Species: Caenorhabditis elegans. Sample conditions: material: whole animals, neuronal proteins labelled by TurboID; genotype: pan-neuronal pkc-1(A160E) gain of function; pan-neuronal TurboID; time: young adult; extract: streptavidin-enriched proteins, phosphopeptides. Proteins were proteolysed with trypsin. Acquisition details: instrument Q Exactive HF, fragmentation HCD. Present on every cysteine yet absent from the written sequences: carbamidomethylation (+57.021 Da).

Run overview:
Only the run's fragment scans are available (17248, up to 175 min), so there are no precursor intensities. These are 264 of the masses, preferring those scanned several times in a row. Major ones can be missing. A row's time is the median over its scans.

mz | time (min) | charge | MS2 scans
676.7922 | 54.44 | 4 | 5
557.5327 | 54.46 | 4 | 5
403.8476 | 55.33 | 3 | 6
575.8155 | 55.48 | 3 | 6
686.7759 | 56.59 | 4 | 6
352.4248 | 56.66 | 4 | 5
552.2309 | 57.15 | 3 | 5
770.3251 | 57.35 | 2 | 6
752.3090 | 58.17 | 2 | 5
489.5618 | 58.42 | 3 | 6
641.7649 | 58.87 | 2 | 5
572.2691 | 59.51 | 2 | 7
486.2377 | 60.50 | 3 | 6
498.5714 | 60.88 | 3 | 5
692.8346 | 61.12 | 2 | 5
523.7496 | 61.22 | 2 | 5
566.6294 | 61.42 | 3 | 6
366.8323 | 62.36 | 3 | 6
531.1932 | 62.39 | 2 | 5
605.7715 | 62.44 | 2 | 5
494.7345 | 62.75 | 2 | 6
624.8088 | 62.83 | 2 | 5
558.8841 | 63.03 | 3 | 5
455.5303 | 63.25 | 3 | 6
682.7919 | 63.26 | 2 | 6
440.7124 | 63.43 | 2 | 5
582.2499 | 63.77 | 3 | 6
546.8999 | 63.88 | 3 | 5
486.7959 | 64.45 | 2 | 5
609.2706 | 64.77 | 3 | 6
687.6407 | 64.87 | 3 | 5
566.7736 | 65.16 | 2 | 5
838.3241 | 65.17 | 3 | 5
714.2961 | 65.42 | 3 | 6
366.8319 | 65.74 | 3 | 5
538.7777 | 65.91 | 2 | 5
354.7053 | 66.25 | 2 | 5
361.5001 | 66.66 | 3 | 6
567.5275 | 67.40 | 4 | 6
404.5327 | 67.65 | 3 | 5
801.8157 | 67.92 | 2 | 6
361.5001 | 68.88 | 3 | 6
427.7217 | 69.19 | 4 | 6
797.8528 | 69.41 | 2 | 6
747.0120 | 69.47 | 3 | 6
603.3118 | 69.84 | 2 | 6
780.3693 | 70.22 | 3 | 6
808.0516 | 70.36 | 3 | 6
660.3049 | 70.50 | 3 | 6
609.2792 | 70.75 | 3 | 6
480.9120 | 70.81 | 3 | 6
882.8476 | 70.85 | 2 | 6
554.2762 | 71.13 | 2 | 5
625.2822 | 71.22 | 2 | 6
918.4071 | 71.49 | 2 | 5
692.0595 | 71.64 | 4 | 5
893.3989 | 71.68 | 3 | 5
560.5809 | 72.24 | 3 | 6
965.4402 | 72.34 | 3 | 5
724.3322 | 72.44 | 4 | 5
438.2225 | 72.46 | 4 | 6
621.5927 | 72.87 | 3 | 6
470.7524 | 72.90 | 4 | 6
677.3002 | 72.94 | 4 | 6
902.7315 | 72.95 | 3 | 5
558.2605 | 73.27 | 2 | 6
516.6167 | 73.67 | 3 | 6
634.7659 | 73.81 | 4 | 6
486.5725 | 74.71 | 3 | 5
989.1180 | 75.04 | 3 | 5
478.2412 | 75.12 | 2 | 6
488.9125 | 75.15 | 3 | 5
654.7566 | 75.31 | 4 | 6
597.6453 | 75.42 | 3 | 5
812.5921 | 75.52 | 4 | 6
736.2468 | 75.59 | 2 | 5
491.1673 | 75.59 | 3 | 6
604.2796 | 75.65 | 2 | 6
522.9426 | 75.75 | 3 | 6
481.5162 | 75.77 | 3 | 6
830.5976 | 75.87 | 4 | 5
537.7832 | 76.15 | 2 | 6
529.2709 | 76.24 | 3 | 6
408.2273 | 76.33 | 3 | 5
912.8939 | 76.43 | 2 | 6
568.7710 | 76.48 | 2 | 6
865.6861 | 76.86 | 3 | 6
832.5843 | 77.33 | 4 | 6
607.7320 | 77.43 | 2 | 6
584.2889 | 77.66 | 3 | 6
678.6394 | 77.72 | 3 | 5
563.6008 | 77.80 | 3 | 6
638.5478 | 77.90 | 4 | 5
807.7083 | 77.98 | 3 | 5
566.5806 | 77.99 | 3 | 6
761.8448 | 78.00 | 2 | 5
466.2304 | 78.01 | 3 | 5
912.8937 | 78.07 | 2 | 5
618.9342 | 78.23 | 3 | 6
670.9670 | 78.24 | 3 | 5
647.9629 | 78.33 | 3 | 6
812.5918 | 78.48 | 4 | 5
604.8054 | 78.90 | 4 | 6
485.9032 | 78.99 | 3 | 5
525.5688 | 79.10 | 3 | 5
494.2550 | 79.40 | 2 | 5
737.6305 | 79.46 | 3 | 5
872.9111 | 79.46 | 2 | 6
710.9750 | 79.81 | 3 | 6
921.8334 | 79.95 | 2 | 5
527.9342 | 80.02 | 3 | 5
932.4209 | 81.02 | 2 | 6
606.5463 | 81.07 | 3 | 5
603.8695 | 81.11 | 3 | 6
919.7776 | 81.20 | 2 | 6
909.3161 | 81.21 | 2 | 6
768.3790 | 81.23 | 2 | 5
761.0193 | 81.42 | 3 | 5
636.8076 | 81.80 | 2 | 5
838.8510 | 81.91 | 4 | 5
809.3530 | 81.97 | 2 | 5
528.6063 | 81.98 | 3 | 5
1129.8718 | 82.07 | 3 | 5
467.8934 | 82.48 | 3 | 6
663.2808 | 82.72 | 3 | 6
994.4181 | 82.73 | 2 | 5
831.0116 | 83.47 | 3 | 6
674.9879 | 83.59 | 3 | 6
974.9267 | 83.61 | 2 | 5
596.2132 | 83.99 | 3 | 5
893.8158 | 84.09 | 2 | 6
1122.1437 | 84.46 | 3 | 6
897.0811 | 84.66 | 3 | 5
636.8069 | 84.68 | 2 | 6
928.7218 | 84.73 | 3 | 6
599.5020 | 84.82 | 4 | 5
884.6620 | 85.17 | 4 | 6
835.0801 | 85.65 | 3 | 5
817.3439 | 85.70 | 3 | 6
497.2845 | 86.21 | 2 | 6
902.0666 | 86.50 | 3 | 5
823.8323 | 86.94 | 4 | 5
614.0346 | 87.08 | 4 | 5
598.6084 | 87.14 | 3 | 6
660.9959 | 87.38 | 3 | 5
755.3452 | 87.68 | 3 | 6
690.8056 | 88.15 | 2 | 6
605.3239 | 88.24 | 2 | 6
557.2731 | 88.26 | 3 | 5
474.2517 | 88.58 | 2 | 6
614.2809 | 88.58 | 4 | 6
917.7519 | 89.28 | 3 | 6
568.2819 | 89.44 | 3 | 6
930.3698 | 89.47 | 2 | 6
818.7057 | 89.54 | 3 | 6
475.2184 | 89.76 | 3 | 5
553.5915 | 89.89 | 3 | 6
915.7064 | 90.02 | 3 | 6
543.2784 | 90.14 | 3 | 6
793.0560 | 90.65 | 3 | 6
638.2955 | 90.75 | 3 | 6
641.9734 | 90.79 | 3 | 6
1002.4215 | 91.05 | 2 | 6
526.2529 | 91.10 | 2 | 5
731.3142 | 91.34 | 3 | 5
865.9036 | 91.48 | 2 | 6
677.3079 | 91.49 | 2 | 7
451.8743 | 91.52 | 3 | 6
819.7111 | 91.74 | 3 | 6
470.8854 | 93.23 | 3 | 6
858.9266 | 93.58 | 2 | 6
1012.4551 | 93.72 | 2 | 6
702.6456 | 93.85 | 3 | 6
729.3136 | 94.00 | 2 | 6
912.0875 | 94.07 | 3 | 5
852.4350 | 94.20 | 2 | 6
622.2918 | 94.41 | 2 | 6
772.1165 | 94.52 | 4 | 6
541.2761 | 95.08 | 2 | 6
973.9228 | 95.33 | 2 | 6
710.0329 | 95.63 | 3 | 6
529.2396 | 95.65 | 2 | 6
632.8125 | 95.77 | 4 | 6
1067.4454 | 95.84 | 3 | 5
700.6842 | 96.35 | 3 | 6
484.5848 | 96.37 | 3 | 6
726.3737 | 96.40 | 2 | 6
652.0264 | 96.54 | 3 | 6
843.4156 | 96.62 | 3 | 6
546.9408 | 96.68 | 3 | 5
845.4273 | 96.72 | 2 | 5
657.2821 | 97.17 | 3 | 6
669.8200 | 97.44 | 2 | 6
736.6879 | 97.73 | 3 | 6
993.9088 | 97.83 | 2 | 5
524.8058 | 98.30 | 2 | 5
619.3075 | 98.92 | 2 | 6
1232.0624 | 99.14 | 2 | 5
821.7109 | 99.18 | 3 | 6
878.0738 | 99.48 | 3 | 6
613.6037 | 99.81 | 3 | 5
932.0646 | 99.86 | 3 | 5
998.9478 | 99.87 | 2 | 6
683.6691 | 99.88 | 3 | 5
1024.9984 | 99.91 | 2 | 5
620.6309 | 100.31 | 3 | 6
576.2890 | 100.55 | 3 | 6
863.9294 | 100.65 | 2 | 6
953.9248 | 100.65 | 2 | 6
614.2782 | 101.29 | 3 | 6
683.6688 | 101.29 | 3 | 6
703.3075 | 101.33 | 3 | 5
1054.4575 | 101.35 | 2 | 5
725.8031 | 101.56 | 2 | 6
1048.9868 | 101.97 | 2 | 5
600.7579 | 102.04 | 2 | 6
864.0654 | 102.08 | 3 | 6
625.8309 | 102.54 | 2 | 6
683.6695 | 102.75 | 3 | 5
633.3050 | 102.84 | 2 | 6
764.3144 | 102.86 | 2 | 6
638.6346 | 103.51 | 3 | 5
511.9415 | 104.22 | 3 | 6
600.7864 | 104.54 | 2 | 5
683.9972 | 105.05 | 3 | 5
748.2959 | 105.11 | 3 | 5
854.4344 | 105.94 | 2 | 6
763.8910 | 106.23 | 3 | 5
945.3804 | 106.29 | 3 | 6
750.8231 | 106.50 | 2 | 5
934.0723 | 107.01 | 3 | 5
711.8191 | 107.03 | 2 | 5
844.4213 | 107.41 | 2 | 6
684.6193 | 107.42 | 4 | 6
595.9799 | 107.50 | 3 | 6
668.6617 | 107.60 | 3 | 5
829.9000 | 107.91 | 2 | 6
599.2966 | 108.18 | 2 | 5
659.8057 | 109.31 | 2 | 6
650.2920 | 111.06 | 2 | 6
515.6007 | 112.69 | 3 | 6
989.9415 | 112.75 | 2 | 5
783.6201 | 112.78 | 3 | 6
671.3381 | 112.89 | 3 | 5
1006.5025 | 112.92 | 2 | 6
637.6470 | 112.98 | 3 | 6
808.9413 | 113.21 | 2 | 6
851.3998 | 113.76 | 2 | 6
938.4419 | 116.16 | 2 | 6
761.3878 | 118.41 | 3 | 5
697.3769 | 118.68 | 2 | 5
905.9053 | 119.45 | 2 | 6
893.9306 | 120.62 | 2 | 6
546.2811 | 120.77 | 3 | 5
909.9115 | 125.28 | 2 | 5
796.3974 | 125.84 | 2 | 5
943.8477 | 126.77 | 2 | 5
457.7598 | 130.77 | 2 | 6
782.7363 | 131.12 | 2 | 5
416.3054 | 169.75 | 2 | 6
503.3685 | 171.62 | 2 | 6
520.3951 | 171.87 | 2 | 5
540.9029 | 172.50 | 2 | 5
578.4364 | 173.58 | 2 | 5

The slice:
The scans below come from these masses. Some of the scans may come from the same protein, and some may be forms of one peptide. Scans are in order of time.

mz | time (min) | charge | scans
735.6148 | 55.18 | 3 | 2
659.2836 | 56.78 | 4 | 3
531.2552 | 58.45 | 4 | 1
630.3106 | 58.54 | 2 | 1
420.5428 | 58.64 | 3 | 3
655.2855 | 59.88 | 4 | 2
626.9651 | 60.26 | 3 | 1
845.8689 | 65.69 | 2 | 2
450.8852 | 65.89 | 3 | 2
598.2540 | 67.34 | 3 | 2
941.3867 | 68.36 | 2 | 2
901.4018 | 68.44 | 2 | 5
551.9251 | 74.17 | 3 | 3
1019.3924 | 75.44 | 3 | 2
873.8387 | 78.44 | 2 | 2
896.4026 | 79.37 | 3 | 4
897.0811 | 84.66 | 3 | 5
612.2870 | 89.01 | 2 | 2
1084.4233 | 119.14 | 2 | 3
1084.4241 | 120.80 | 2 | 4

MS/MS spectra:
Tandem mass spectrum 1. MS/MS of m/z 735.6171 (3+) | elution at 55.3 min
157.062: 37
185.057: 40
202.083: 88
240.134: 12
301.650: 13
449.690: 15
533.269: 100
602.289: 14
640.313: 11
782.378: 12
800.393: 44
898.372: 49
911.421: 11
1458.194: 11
Matched peaks: 533.269 y5, 898.372 y8 +PTS[Phospho], 449.690 y8²⁺, 202.083 b2 +SN, 602.289 y6-H3PO4, 301.650 y6-H3PO4²⁺, 800.393 y8-H3PO4, 185.057 b2-NH3
Sequence: SNSDDNCQEKEPTS[Phospho]PSSSR 60%

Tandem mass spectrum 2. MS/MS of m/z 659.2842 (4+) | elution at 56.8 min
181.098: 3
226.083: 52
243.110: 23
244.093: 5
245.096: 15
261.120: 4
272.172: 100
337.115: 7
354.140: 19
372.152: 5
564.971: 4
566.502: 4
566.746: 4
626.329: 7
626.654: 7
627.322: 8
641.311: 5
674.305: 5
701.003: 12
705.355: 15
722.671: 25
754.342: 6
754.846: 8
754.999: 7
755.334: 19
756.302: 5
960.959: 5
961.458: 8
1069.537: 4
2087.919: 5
Matched peaks: 272.172 y2 +PR, 754.342 y12²⁺, 754.999 y19³⁺, 566.502 y19⁴⁺, 244.093 b2 +EN, 372.152 b3 +Q, 705.355 y12-H3PO4²⁺, 960.959 y17-H3PO4²⁺, 226.083 b2-H2O, 354.140 b3-H2O, 243.110 int. NQ, 245.096 int. PM[Oxidation], 754.846 y12²⁺ iso1, 755.334 y19³⁺ iso1, 961.458 y17-H3PO4²⁺ iso1
Sequence: ENQPM[Oxidation]TDSAHPEKEEQEAKS[Phospho]PR 60%

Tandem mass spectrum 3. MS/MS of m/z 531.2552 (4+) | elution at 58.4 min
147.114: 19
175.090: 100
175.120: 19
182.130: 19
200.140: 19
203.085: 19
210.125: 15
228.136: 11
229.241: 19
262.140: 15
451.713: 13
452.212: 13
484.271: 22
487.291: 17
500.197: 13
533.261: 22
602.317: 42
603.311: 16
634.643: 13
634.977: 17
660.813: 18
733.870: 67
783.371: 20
Matched peaks: 147.114 y1 +K, 262.140 y2 +D, 487.291 y4 +PK, 533.261 y9²⁺, 203.085 b2 +AM, 484.271 y9-H3PO4²⁺, 733.870 y14-H3PO4²⁺, 175.090 a2, 200.140 int. QV-CO, 228.136 int. QV
Sequence: AMQVKPADTDSRPAS[Phospho]PKDK 80% or AMQVKPADTDS[Phospho]RPASPKDK 10%
The peaks do not settle the modification site.

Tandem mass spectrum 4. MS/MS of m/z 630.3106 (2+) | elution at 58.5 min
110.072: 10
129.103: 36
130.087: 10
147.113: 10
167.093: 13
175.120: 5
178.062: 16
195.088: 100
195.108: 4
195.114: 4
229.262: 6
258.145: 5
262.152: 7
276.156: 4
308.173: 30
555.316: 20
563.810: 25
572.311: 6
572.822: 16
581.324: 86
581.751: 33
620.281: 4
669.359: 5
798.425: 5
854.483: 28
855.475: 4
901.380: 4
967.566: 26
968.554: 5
Matched peaks: 147.113 y1 +K, 276.156 y2 +E, 195.088 b2 +GH, 308.173 b3 +L, 129.103 y1-H2O, 130.087 y1-NH3, 258.145 y2-H2O, 555.316 y5-H3PO4, 669.359 y6-H3PO4, 854.483 y8-H3PO4, 967.566 y9-H3PO4, 167.093 a2, 581.324 precursor-H3PO4²⁺, 110.072 imm H
Sequence: GHLGKNPS[Phospho]LEK 99%

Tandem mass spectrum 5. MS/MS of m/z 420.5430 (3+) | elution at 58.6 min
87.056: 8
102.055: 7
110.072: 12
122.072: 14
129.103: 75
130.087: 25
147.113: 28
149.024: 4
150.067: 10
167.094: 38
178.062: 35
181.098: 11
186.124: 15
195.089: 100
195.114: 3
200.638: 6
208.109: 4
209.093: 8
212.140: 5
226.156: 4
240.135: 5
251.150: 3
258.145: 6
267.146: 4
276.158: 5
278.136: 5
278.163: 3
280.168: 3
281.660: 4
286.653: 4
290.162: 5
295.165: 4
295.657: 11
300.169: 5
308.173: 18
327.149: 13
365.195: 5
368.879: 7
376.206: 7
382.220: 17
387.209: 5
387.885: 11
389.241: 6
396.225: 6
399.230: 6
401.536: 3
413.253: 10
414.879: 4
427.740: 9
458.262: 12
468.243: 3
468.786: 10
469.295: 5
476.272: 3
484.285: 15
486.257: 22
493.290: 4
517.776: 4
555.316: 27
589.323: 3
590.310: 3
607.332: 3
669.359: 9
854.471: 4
Same neutral mass as scan 4, in a different charge state and at about the same time. Recurring here: scan 4's b2, b3, y1 and y2.
Matched peaks: 147.113 y1 +K, 276.158 y2 +E, 389.241 y3 +L, 327.149 y5²⁺ +PS[Phospho], 401.536 y10³⁺, 195.089 b2 +GH, 308.173 b3 +L, 365.195 b4 +G, 493.290 b5 +K, 607.332 b6 +N, 129.103 y1-H2O, 130.087 y1-NH3, 258.145 y2-H2O, 458.262 y4-H3PO4, 555.316 y5-H3PO4, 278.163 y5-H3PO4²⁺, 669.359 y6-H3PO4, 399.230 y7-H3PO4²⁺, 854.471 y8-H3PO4, 427.740 y8-H3PO4²⁺, 484.285 y9-H3PO4²⁺, 290.162 b3-H2O, 589.323 b6-H2O, 590.310 b6-NH3, 295.165 b6-H2O²⁺, 295.657 b6-NH3²⁺, 387.209 b8-H3PO4²⁺, 167.094 a2, 387.885 precursor-H3PO4³⁺, 186.124 int. GK, 251.150 int. HL, 300.169 int. GKN, 413.253 int. LGKN, 87.056 imm N, 102.055 imm E, 110.072 imm H
Sequence: GHLGKNPS[Phospho]LEK 99%

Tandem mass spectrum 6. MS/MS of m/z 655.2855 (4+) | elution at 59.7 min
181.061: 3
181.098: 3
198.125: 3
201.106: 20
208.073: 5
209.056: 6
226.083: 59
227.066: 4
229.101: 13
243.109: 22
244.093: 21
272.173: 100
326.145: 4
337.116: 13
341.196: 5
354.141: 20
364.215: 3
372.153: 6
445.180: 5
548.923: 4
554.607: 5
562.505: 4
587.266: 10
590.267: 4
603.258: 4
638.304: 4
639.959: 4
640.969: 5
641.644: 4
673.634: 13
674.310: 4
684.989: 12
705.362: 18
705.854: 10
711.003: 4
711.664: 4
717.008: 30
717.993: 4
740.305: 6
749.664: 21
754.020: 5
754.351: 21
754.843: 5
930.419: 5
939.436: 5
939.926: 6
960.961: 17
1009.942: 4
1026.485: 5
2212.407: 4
Matched peaks: 272.173 y2 +PR, 638.304 y5 +AKS[Phospho], 754.351 y12²⁺, 548.923 y13³⁺ +H, 639.959 y16³⁺ +DSA, 1009.942 y17²⁺ +T, 673.634 y17³⁺, 749.664 y19³⁺ +PM, 562.505 y19⁴⁺, 244.093 b2 +EN, 372.153 b3 +Q, 341.196 y3-H3PO4, 705.362 y12-H3PO4²⁺, 960.961 y17-H3PO4²⁺, 1026.485 y18-H3PO4²⁺, 226.083 b2-H2O, 227.066 b2-NH3, 354.141 b3-H2O, 201.106 int. PM-CO, 229.101 int. PM, 243.109 int. NQ, 445.180 int. PMTD
Sequence: ENQPMTDSAHPEKEEQEAKS[Phospho]PR 90%

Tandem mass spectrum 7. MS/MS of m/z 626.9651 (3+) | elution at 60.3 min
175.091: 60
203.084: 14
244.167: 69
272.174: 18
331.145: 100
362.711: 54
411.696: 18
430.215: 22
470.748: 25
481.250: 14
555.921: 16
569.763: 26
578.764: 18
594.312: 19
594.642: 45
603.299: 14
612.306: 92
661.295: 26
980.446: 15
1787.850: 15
Matched peaks: 244.167 y2 +PK, 411.696 y7²⁺, 661.295 y12²⁺, 203.084 b2 +AM, 331.145 b3 +Q, 430.215 b4 +V, 362.711 y7-H3PO4²⁺, 470.748 y9-H3PO4²⁺, 612.306 y12-H3PO4²⁺, 175.091 a2, 594.312 precursor-H3PO4³⁺
Sequence: AMQVKPADTDSRPAS[Phospho]PK 60% or AMQVKPADTDS[Phospho]RPASPK 25%
The peaks do not settle the modification site.

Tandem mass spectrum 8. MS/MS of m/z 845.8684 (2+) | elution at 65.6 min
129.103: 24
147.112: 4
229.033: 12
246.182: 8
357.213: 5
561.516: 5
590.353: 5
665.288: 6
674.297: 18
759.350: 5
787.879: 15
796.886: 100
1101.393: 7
Matched peaks: 147.112 y1 +K, 246.182 y2 +V, 590.353 y5 +SKE, 1101.393 b9, 357.213 y3-H2O, 759.350 b7-H3PO4, 674.297 b12-H3PO4²⁺, 129.103 a2, 796.886 precursor-H3PO4²⁺
Sequence: GVRFS[Phospho]DDEDSKEVK 90%

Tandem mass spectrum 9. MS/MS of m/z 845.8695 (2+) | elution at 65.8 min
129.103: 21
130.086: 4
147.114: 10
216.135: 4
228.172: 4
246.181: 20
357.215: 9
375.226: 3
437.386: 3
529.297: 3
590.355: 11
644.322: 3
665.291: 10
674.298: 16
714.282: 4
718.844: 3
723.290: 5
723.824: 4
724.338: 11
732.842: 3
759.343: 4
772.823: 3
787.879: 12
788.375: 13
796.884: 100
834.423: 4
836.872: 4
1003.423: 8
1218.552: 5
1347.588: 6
Same precursor as scan 8 and at about the same time. Recurring here: scan 8's y1, y2 and y5.
Matched peaks: 147.114 y1 +K, 246.181 y2 +V, 375.226 y3 +E, 590.355 y5 +SK, 834.423 y7 +ED, 723.290 b12²⁺, 772.823 b13²⁺ +V, 130.086 y1-NH3, 228.172 y2-H2O, 357.215 y3-H2O, 718.844 y12-H3PO4²⁺, 529.297 b5-H3PO4, 644.322 b6-H3PO4, 759.343 b7-H3PO4, 1003.423 b9-H3PO4, 1218.552 b11-H3PO4, 1347.588 b12-H3PO4, 674.298 b12-H3PO4²⁺, 714.282 b12-H2O²⁺, 129.103 a2, 796.884 precursor-H3PO4²⁺, 836.872 precursor-H2O²⁺, 216.135 int. SK
Sequence: GVRFS[Phospho]DDEDSKEVK 99%

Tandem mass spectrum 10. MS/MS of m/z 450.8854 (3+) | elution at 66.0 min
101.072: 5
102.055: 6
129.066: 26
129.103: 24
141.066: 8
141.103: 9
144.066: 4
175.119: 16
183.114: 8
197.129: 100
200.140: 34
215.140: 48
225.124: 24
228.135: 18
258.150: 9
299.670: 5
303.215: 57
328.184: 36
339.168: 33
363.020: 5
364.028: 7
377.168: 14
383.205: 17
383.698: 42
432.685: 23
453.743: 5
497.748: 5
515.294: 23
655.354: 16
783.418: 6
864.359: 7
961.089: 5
Matched peaks: 175.119 y1 +R, 303.215 y2 +K, 515.294 y4 +PD, 258.150 y4²⁺, 377.168 y6²⁺ +GT[Phospho], 299.670 y5-H3PO4²⁺, 655.354 y6-H3PO4, 328.184 y6-H3PO4²⁺, 783.418 y7-H3PO4, 864.359 y7-NH3, 432.685 y7-NH3²⁺, 225.124 b2-H2O, 339.168 b3-H2O, 102.055 a1, 215.140 a2, 200.140 int. IN-CO, 228.135 int. IN, 101.072 imm Q
Sequence: EINLQGT[Phospho]PDKR 99%

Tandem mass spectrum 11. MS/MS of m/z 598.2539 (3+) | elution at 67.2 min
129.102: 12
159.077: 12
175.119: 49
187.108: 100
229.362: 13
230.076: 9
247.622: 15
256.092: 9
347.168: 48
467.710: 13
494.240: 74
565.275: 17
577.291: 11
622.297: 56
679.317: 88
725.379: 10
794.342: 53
Matched peaks: 175.119 y1 +R, 347.168 y3 +GD, 494.240 y4 +F, 247.622 y4²⁺, 565.275 y5 +A, 622.297 y6 +G, 679.317 y7 +G, 794.342 y8 +D, 467.710 y10-H2O²⁺, 159.077 int. TG, 230.076 int. DGG
Sequence: ISRDS[Phospho]TTGTDGGAFGDR 25% or IS[Phospho]RDSTTGTDGGAFGDR 25% or ISRDSTT[Phospho]GTDGGAFGDR 15% or ISRDST[Phospho]TGTDGGAFGDR 15%
The peaks do not settle the modification site.

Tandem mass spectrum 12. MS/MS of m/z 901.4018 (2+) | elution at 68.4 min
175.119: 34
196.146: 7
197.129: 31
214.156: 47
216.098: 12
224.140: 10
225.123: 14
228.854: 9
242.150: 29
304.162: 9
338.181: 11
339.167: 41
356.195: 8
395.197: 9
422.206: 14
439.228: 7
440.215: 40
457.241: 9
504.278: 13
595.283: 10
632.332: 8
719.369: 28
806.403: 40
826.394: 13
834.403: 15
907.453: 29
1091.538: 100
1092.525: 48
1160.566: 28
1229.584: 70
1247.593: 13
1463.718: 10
Matched peaks: 175.119 y1 +R, 304.162 y2 +E, 504.278 y4 +SL, 632.332 y5 +Q, 719.369 y6 +S, 806.403 y7 +S, 907.453 y8 +T, 1091.538 y10 +PS, 242.150 b2 +QL, 356.195 b3 +N, 457.241 b4 +T, 1160.566 y11-H3PO4, 1247.593 y12-H3PO4, 224.140 b2-H2O, 225.123 b2-NH3, 338.181 b3-H2O, 339.167 b3-NH3, 439.228 b4-H2O, 440.215 b4-NH3, 214.156 a2, 216.098 int. NT
Sequence: QLNTSS[Phospho]PSTSSQSLER 98%

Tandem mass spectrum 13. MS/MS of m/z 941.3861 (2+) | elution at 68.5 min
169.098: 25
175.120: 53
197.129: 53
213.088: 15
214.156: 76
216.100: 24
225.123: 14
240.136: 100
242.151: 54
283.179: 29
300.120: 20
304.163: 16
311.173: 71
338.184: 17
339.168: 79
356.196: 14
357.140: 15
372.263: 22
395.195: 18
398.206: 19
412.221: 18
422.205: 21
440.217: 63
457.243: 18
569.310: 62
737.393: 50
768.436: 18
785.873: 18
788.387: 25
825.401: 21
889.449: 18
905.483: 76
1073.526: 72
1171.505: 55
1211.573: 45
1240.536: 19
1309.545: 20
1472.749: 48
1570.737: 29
Matched peaks: 175.120 y1 +R, 304.163 y2 +E, 1171.505 y10, 242.151 b2 +QL, 356.196 b3 +N, 457.243 b4 +T, 788.387 y7-H3PO4, 889.449 y8-H3PO4, 1073.526 y10-H3PO4, 1240.536 y11-H3PO4, 225.123 b2-NH3, 338.184 b3-H2O, 339.168 b3-NH3, 440.217 b4-NH3, 214.156 a2, 216.100 int. NT
Sequence: QLNTSS[Phospho]PSTSSQS[Phospho]LER 35% or QLNTSS[Phospho]PSTSS[Phospho]QSLER 35% or QLNTSS[Phospho]PSTS[Phospho]SQSLER 25%
The peaks do not settle the modification site.

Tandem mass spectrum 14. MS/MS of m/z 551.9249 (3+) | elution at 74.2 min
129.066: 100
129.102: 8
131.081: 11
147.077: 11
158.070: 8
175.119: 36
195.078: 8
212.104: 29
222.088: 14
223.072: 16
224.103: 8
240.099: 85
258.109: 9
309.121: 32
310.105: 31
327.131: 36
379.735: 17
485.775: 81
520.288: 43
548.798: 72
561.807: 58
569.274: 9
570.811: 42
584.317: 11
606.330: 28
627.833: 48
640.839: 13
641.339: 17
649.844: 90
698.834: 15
Matched peaks: 175.119 y1 +R, 379.735 y6²⁺, 485.775 y8²⁺ +PD, 569.274 y9²⁺ +S[Phospho], 698.834 y12²⁺ +SAT, 258.109 b2 +EQ, 520.288 y9-H3PO4²⁺, 570.811 y10-H3PO4²⁺, 606.330 y11-H3PO4²⁺, 649.844 y12-H3PO4²⁺, 240.099 b2-H2O, 327.131 b3-H2O
Sequence: EQSATS[Phospho]PDRSLLNR 99%

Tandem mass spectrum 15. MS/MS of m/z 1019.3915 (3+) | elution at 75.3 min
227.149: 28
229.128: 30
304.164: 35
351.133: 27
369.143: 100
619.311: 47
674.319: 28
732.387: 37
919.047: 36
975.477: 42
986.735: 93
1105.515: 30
Matched peaks: 304.164 y2 +ER, 619.311 y5 +SVE, 732.387 y6 +I, 975.477 y8 +NE, 674.319 y11²⁺ +DKE, 986.735 precursor-H3PO4³⁺
Sequence: ADES[Phospho]EDHEEAEEEEDKENEISVEER 60%

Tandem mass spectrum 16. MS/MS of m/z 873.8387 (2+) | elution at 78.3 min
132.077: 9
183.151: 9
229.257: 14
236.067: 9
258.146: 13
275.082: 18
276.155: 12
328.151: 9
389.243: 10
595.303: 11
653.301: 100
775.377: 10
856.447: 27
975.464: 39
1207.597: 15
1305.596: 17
Matched peaks: 276.155 y2 +EK, 389.243 y3 +L, 775.377 y6 +QEE, 975.464 y8 +AE, 1305.596 y11 +CGL, 653.301 y11²⁺, 275.082 b2 +NC, 258.146 y2-H2O
Sequence: NCS[Phospho]CGLAEQEELEK 90%

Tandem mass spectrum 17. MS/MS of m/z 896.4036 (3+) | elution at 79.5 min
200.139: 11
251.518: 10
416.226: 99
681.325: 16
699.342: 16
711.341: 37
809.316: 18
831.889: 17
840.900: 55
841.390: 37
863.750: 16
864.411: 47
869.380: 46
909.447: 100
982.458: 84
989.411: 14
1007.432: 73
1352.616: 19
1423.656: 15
Matched peaks: 416.226 y4, 809.316 y7 +PES[Phospho], 1007.432 y9 +PT, 869.380 b10, 982.458 b11 +I, 1352.616 b15, 1423.656 b16 +A, 840.900 b18²⁺ +KE, 711.341 y7-H3PO4, 909.447 y9-H3PO4, 989.411 y9-H2O, 831.889 b18-H2O²⁺, 841.390 a10, 863.750 precursor-H3PO4³⁺, 200.139 int. AK
Sequence: SSGGGDGTIHIPSADAKEPTPES[Phospho]PGSR 90%

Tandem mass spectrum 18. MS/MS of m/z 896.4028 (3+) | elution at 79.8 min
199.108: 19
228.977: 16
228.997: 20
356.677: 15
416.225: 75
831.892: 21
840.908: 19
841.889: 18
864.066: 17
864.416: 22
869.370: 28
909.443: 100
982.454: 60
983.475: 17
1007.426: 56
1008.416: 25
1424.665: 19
The same precursor as scan 17 and at about the same time. Shared peaks include scan 17's b10, b11, b18²⁺, y4 and y9.
Matched peaks: 416.225 y4, 1007.426 y9, 869.370 b10, 982.454 b11 +I, 840.908 b18²⁺, 909.443 y9-H3PO4, 831.892 b18-H2O²⁺, 199.108 int. PT
Sequence: SSGGGDGTIHIPSADAKEPTPES[Phospho]PGSR 55% or SSGGGDGTIHIPSADAKEPT[Phospho]PESPGSR 5%
The peaks do not settle the modification site.

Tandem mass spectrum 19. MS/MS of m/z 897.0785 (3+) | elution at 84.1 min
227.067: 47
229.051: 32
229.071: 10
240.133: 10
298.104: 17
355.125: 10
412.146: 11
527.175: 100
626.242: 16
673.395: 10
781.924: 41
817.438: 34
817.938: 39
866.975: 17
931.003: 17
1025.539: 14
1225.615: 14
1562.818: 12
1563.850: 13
Matched peaks: -
Sequence: unidentified

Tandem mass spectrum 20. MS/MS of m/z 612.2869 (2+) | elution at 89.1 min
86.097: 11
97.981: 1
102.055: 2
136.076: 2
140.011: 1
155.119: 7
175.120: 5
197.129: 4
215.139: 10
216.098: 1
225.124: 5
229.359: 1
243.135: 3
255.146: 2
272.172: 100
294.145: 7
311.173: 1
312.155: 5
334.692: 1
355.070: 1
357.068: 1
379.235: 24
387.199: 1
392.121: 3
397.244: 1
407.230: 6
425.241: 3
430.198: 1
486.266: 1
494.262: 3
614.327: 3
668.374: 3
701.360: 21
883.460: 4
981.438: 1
Matched peaks: 175.120 y1 +R, 272.172 y2 +P, 387.199 y3 +D, 486.266 y4 +V, 614.327 y5 +Q, 701.360 y6 +S, 981.438 y8 +S[Phospho]I, 243.135 b2 +EL, 255.146 y2-NH3, 883.460 y8-H3PO4, 225.124 b2-H2O, 312.155 b3-H3PO4, 392.121 b3-H2O, 425.241 b4-H3PO4, 102.055 a1, 215.139 a2, 216.098 int. SQ, 430.198 int. SQVD, 86.097 imm L/I
Sequence: ELS[Phospho]ISQVDPR 99%

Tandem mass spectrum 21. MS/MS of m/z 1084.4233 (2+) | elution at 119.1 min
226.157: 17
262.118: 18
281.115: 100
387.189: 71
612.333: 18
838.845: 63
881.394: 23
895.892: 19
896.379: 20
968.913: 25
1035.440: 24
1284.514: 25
Matched peaks: 281.115 y2 +FD, 387.189 b3 +KEE, 612.333 b5 +PK, 1284.514 b11-H3PO4, 838.845 b15-H3PO4²⁺, 968.913 b17-H3PO4²⁺, 1035.440 precursor-H3PO4²⁺, 226.157 int. PK, 262.118 int. GFG
Sequence: KEEPKEES[Phospho]DDDMGFGLFD 90%

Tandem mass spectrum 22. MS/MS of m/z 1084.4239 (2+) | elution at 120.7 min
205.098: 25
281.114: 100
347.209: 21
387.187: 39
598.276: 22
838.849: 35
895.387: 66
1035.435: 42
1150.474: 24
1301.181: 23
Matched peaks: 281.114 y2 +FD, 598.276 y5 +FGL, 387.187 b3 +KEE, 838.849 b15-H3PO4²⁺, 895.387 b16-H3PO4²⁺, 1035.435 precursor-H3PO4²⁺, 205.098 int. GF
Sequence: KEEPKEES[Phospho]DDDMGFGLFD 60%

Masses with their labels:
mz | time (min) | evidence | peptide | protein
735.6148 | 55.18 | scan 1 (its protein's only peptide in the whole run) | SNSDDNCQEKEPTS[Phospho]PSSSR (uncertain) | pde-1, if the peptide is right (rests on one peptide)
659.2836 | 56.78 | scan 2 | ENQPM[Oxidation]TDSAHPEKEEQEAKS[Phospho]PR (uncertain) | BAI1-associated protein 3 (A0A4V0IJX7), if the peptide is right
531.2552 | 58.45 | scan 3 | AMQVKPADTDSRPAS[Phospho]PKDK (site uncertain) | unc-75
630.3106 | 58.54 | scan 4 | GHLGKNPS[Phospho]LEK | rplp-0
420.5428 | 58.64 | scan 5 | GHLGKNPS[Phospho]LEK | rplp-0
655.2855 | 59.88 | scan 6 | ENQPMTDSAHPEKEEQEAKS[Phospho]PR | BAI1-associated protein 3 (A0A4V0IJX7)
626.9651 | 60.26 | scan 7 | AMQVKPADTDSRPAS[Phospho]PK (site uncertain) | unc-75
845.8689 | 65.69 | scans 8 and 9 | GVRFS[Phospho]DDEDSKEVK | kcc-2
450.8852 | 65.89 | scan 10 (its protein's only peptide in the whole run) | EINLQGT[Phospho]PDKR | paqr-1 (rests on one peptide)
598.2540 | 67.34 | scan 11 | ISRDS[Phospho]TTGTDGGAFGDR (only a guess) | lfi-1, if the peptide is right
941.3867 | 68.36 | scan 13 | QLNTSS[Phospho]PSTSSQS[Phospho]LER (site uncertain) | tom-1
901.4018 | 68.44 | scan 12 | QLNTSS[Phospho]PSTSSQSLER | tom-1
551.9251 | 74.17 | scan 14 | EQSATS[Phospho]PDRSLLNR | tom-1
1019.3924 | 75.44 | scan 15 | ADES[Phospho]EDHEEAEEEEDKENEISVEER (uncertain) | spat-2, if the peptide is right
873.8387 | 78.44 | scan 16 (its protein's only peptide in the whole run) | NCS[Phospho]CGLAEQEELEK | T20B12.7 (rests on one peptide)
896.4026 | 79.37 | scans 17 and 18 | SSGGGDGTIHIPSADAKEPTPES[Phospho]PGSR | lfi-1
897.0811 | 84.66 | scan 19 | unlabelled | -
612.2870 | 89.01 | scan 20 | ELS[Phospho]ISQVDPR | BAI1-associated protein 3 (A0A4V0IJX7)
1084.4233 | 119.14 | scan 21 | KEEPKEES[Phospho]DDDMGFGLFD | rplp-0 (or a close relative)
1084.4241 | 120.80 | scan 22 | KEEPKEES[Phospho]DDDMGFGLFD (uncertain) | rplp-0 (or a close relative), if the peptide is right

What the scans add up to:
- Scans 3 and 7: 2 peptides of Putative RNA-binding protein (unc-75, G5EE68). These scans cover residues 102-120 of its 514 residues.
- Scans 4, 5 and 21: 2 peptides of Large ribosomal subunit protein uL10 (rplp-0, Q93572). These scans cover residues 67-77 and 295-312 of its 312 residues. 1 of the peptides could also come from a close relative. Scan 22 may belong here too.
- Scans 6 and 20: 2 peptides of BAI1-associated protein 3 (CELE_F54G2.1, A0A4V0IJX7). These scans cover residues 45-54 and 193-214 of its 1193 residues. Scan 2 may belong here too.
- Scans 12, 13 and 14: 2 peptides of Lethal giant larvae homologue 2 domain-containing protein (tom-1, A0A0K3ATN9). These scans cover residues 845-860 and 966-979 of its 1255 residues.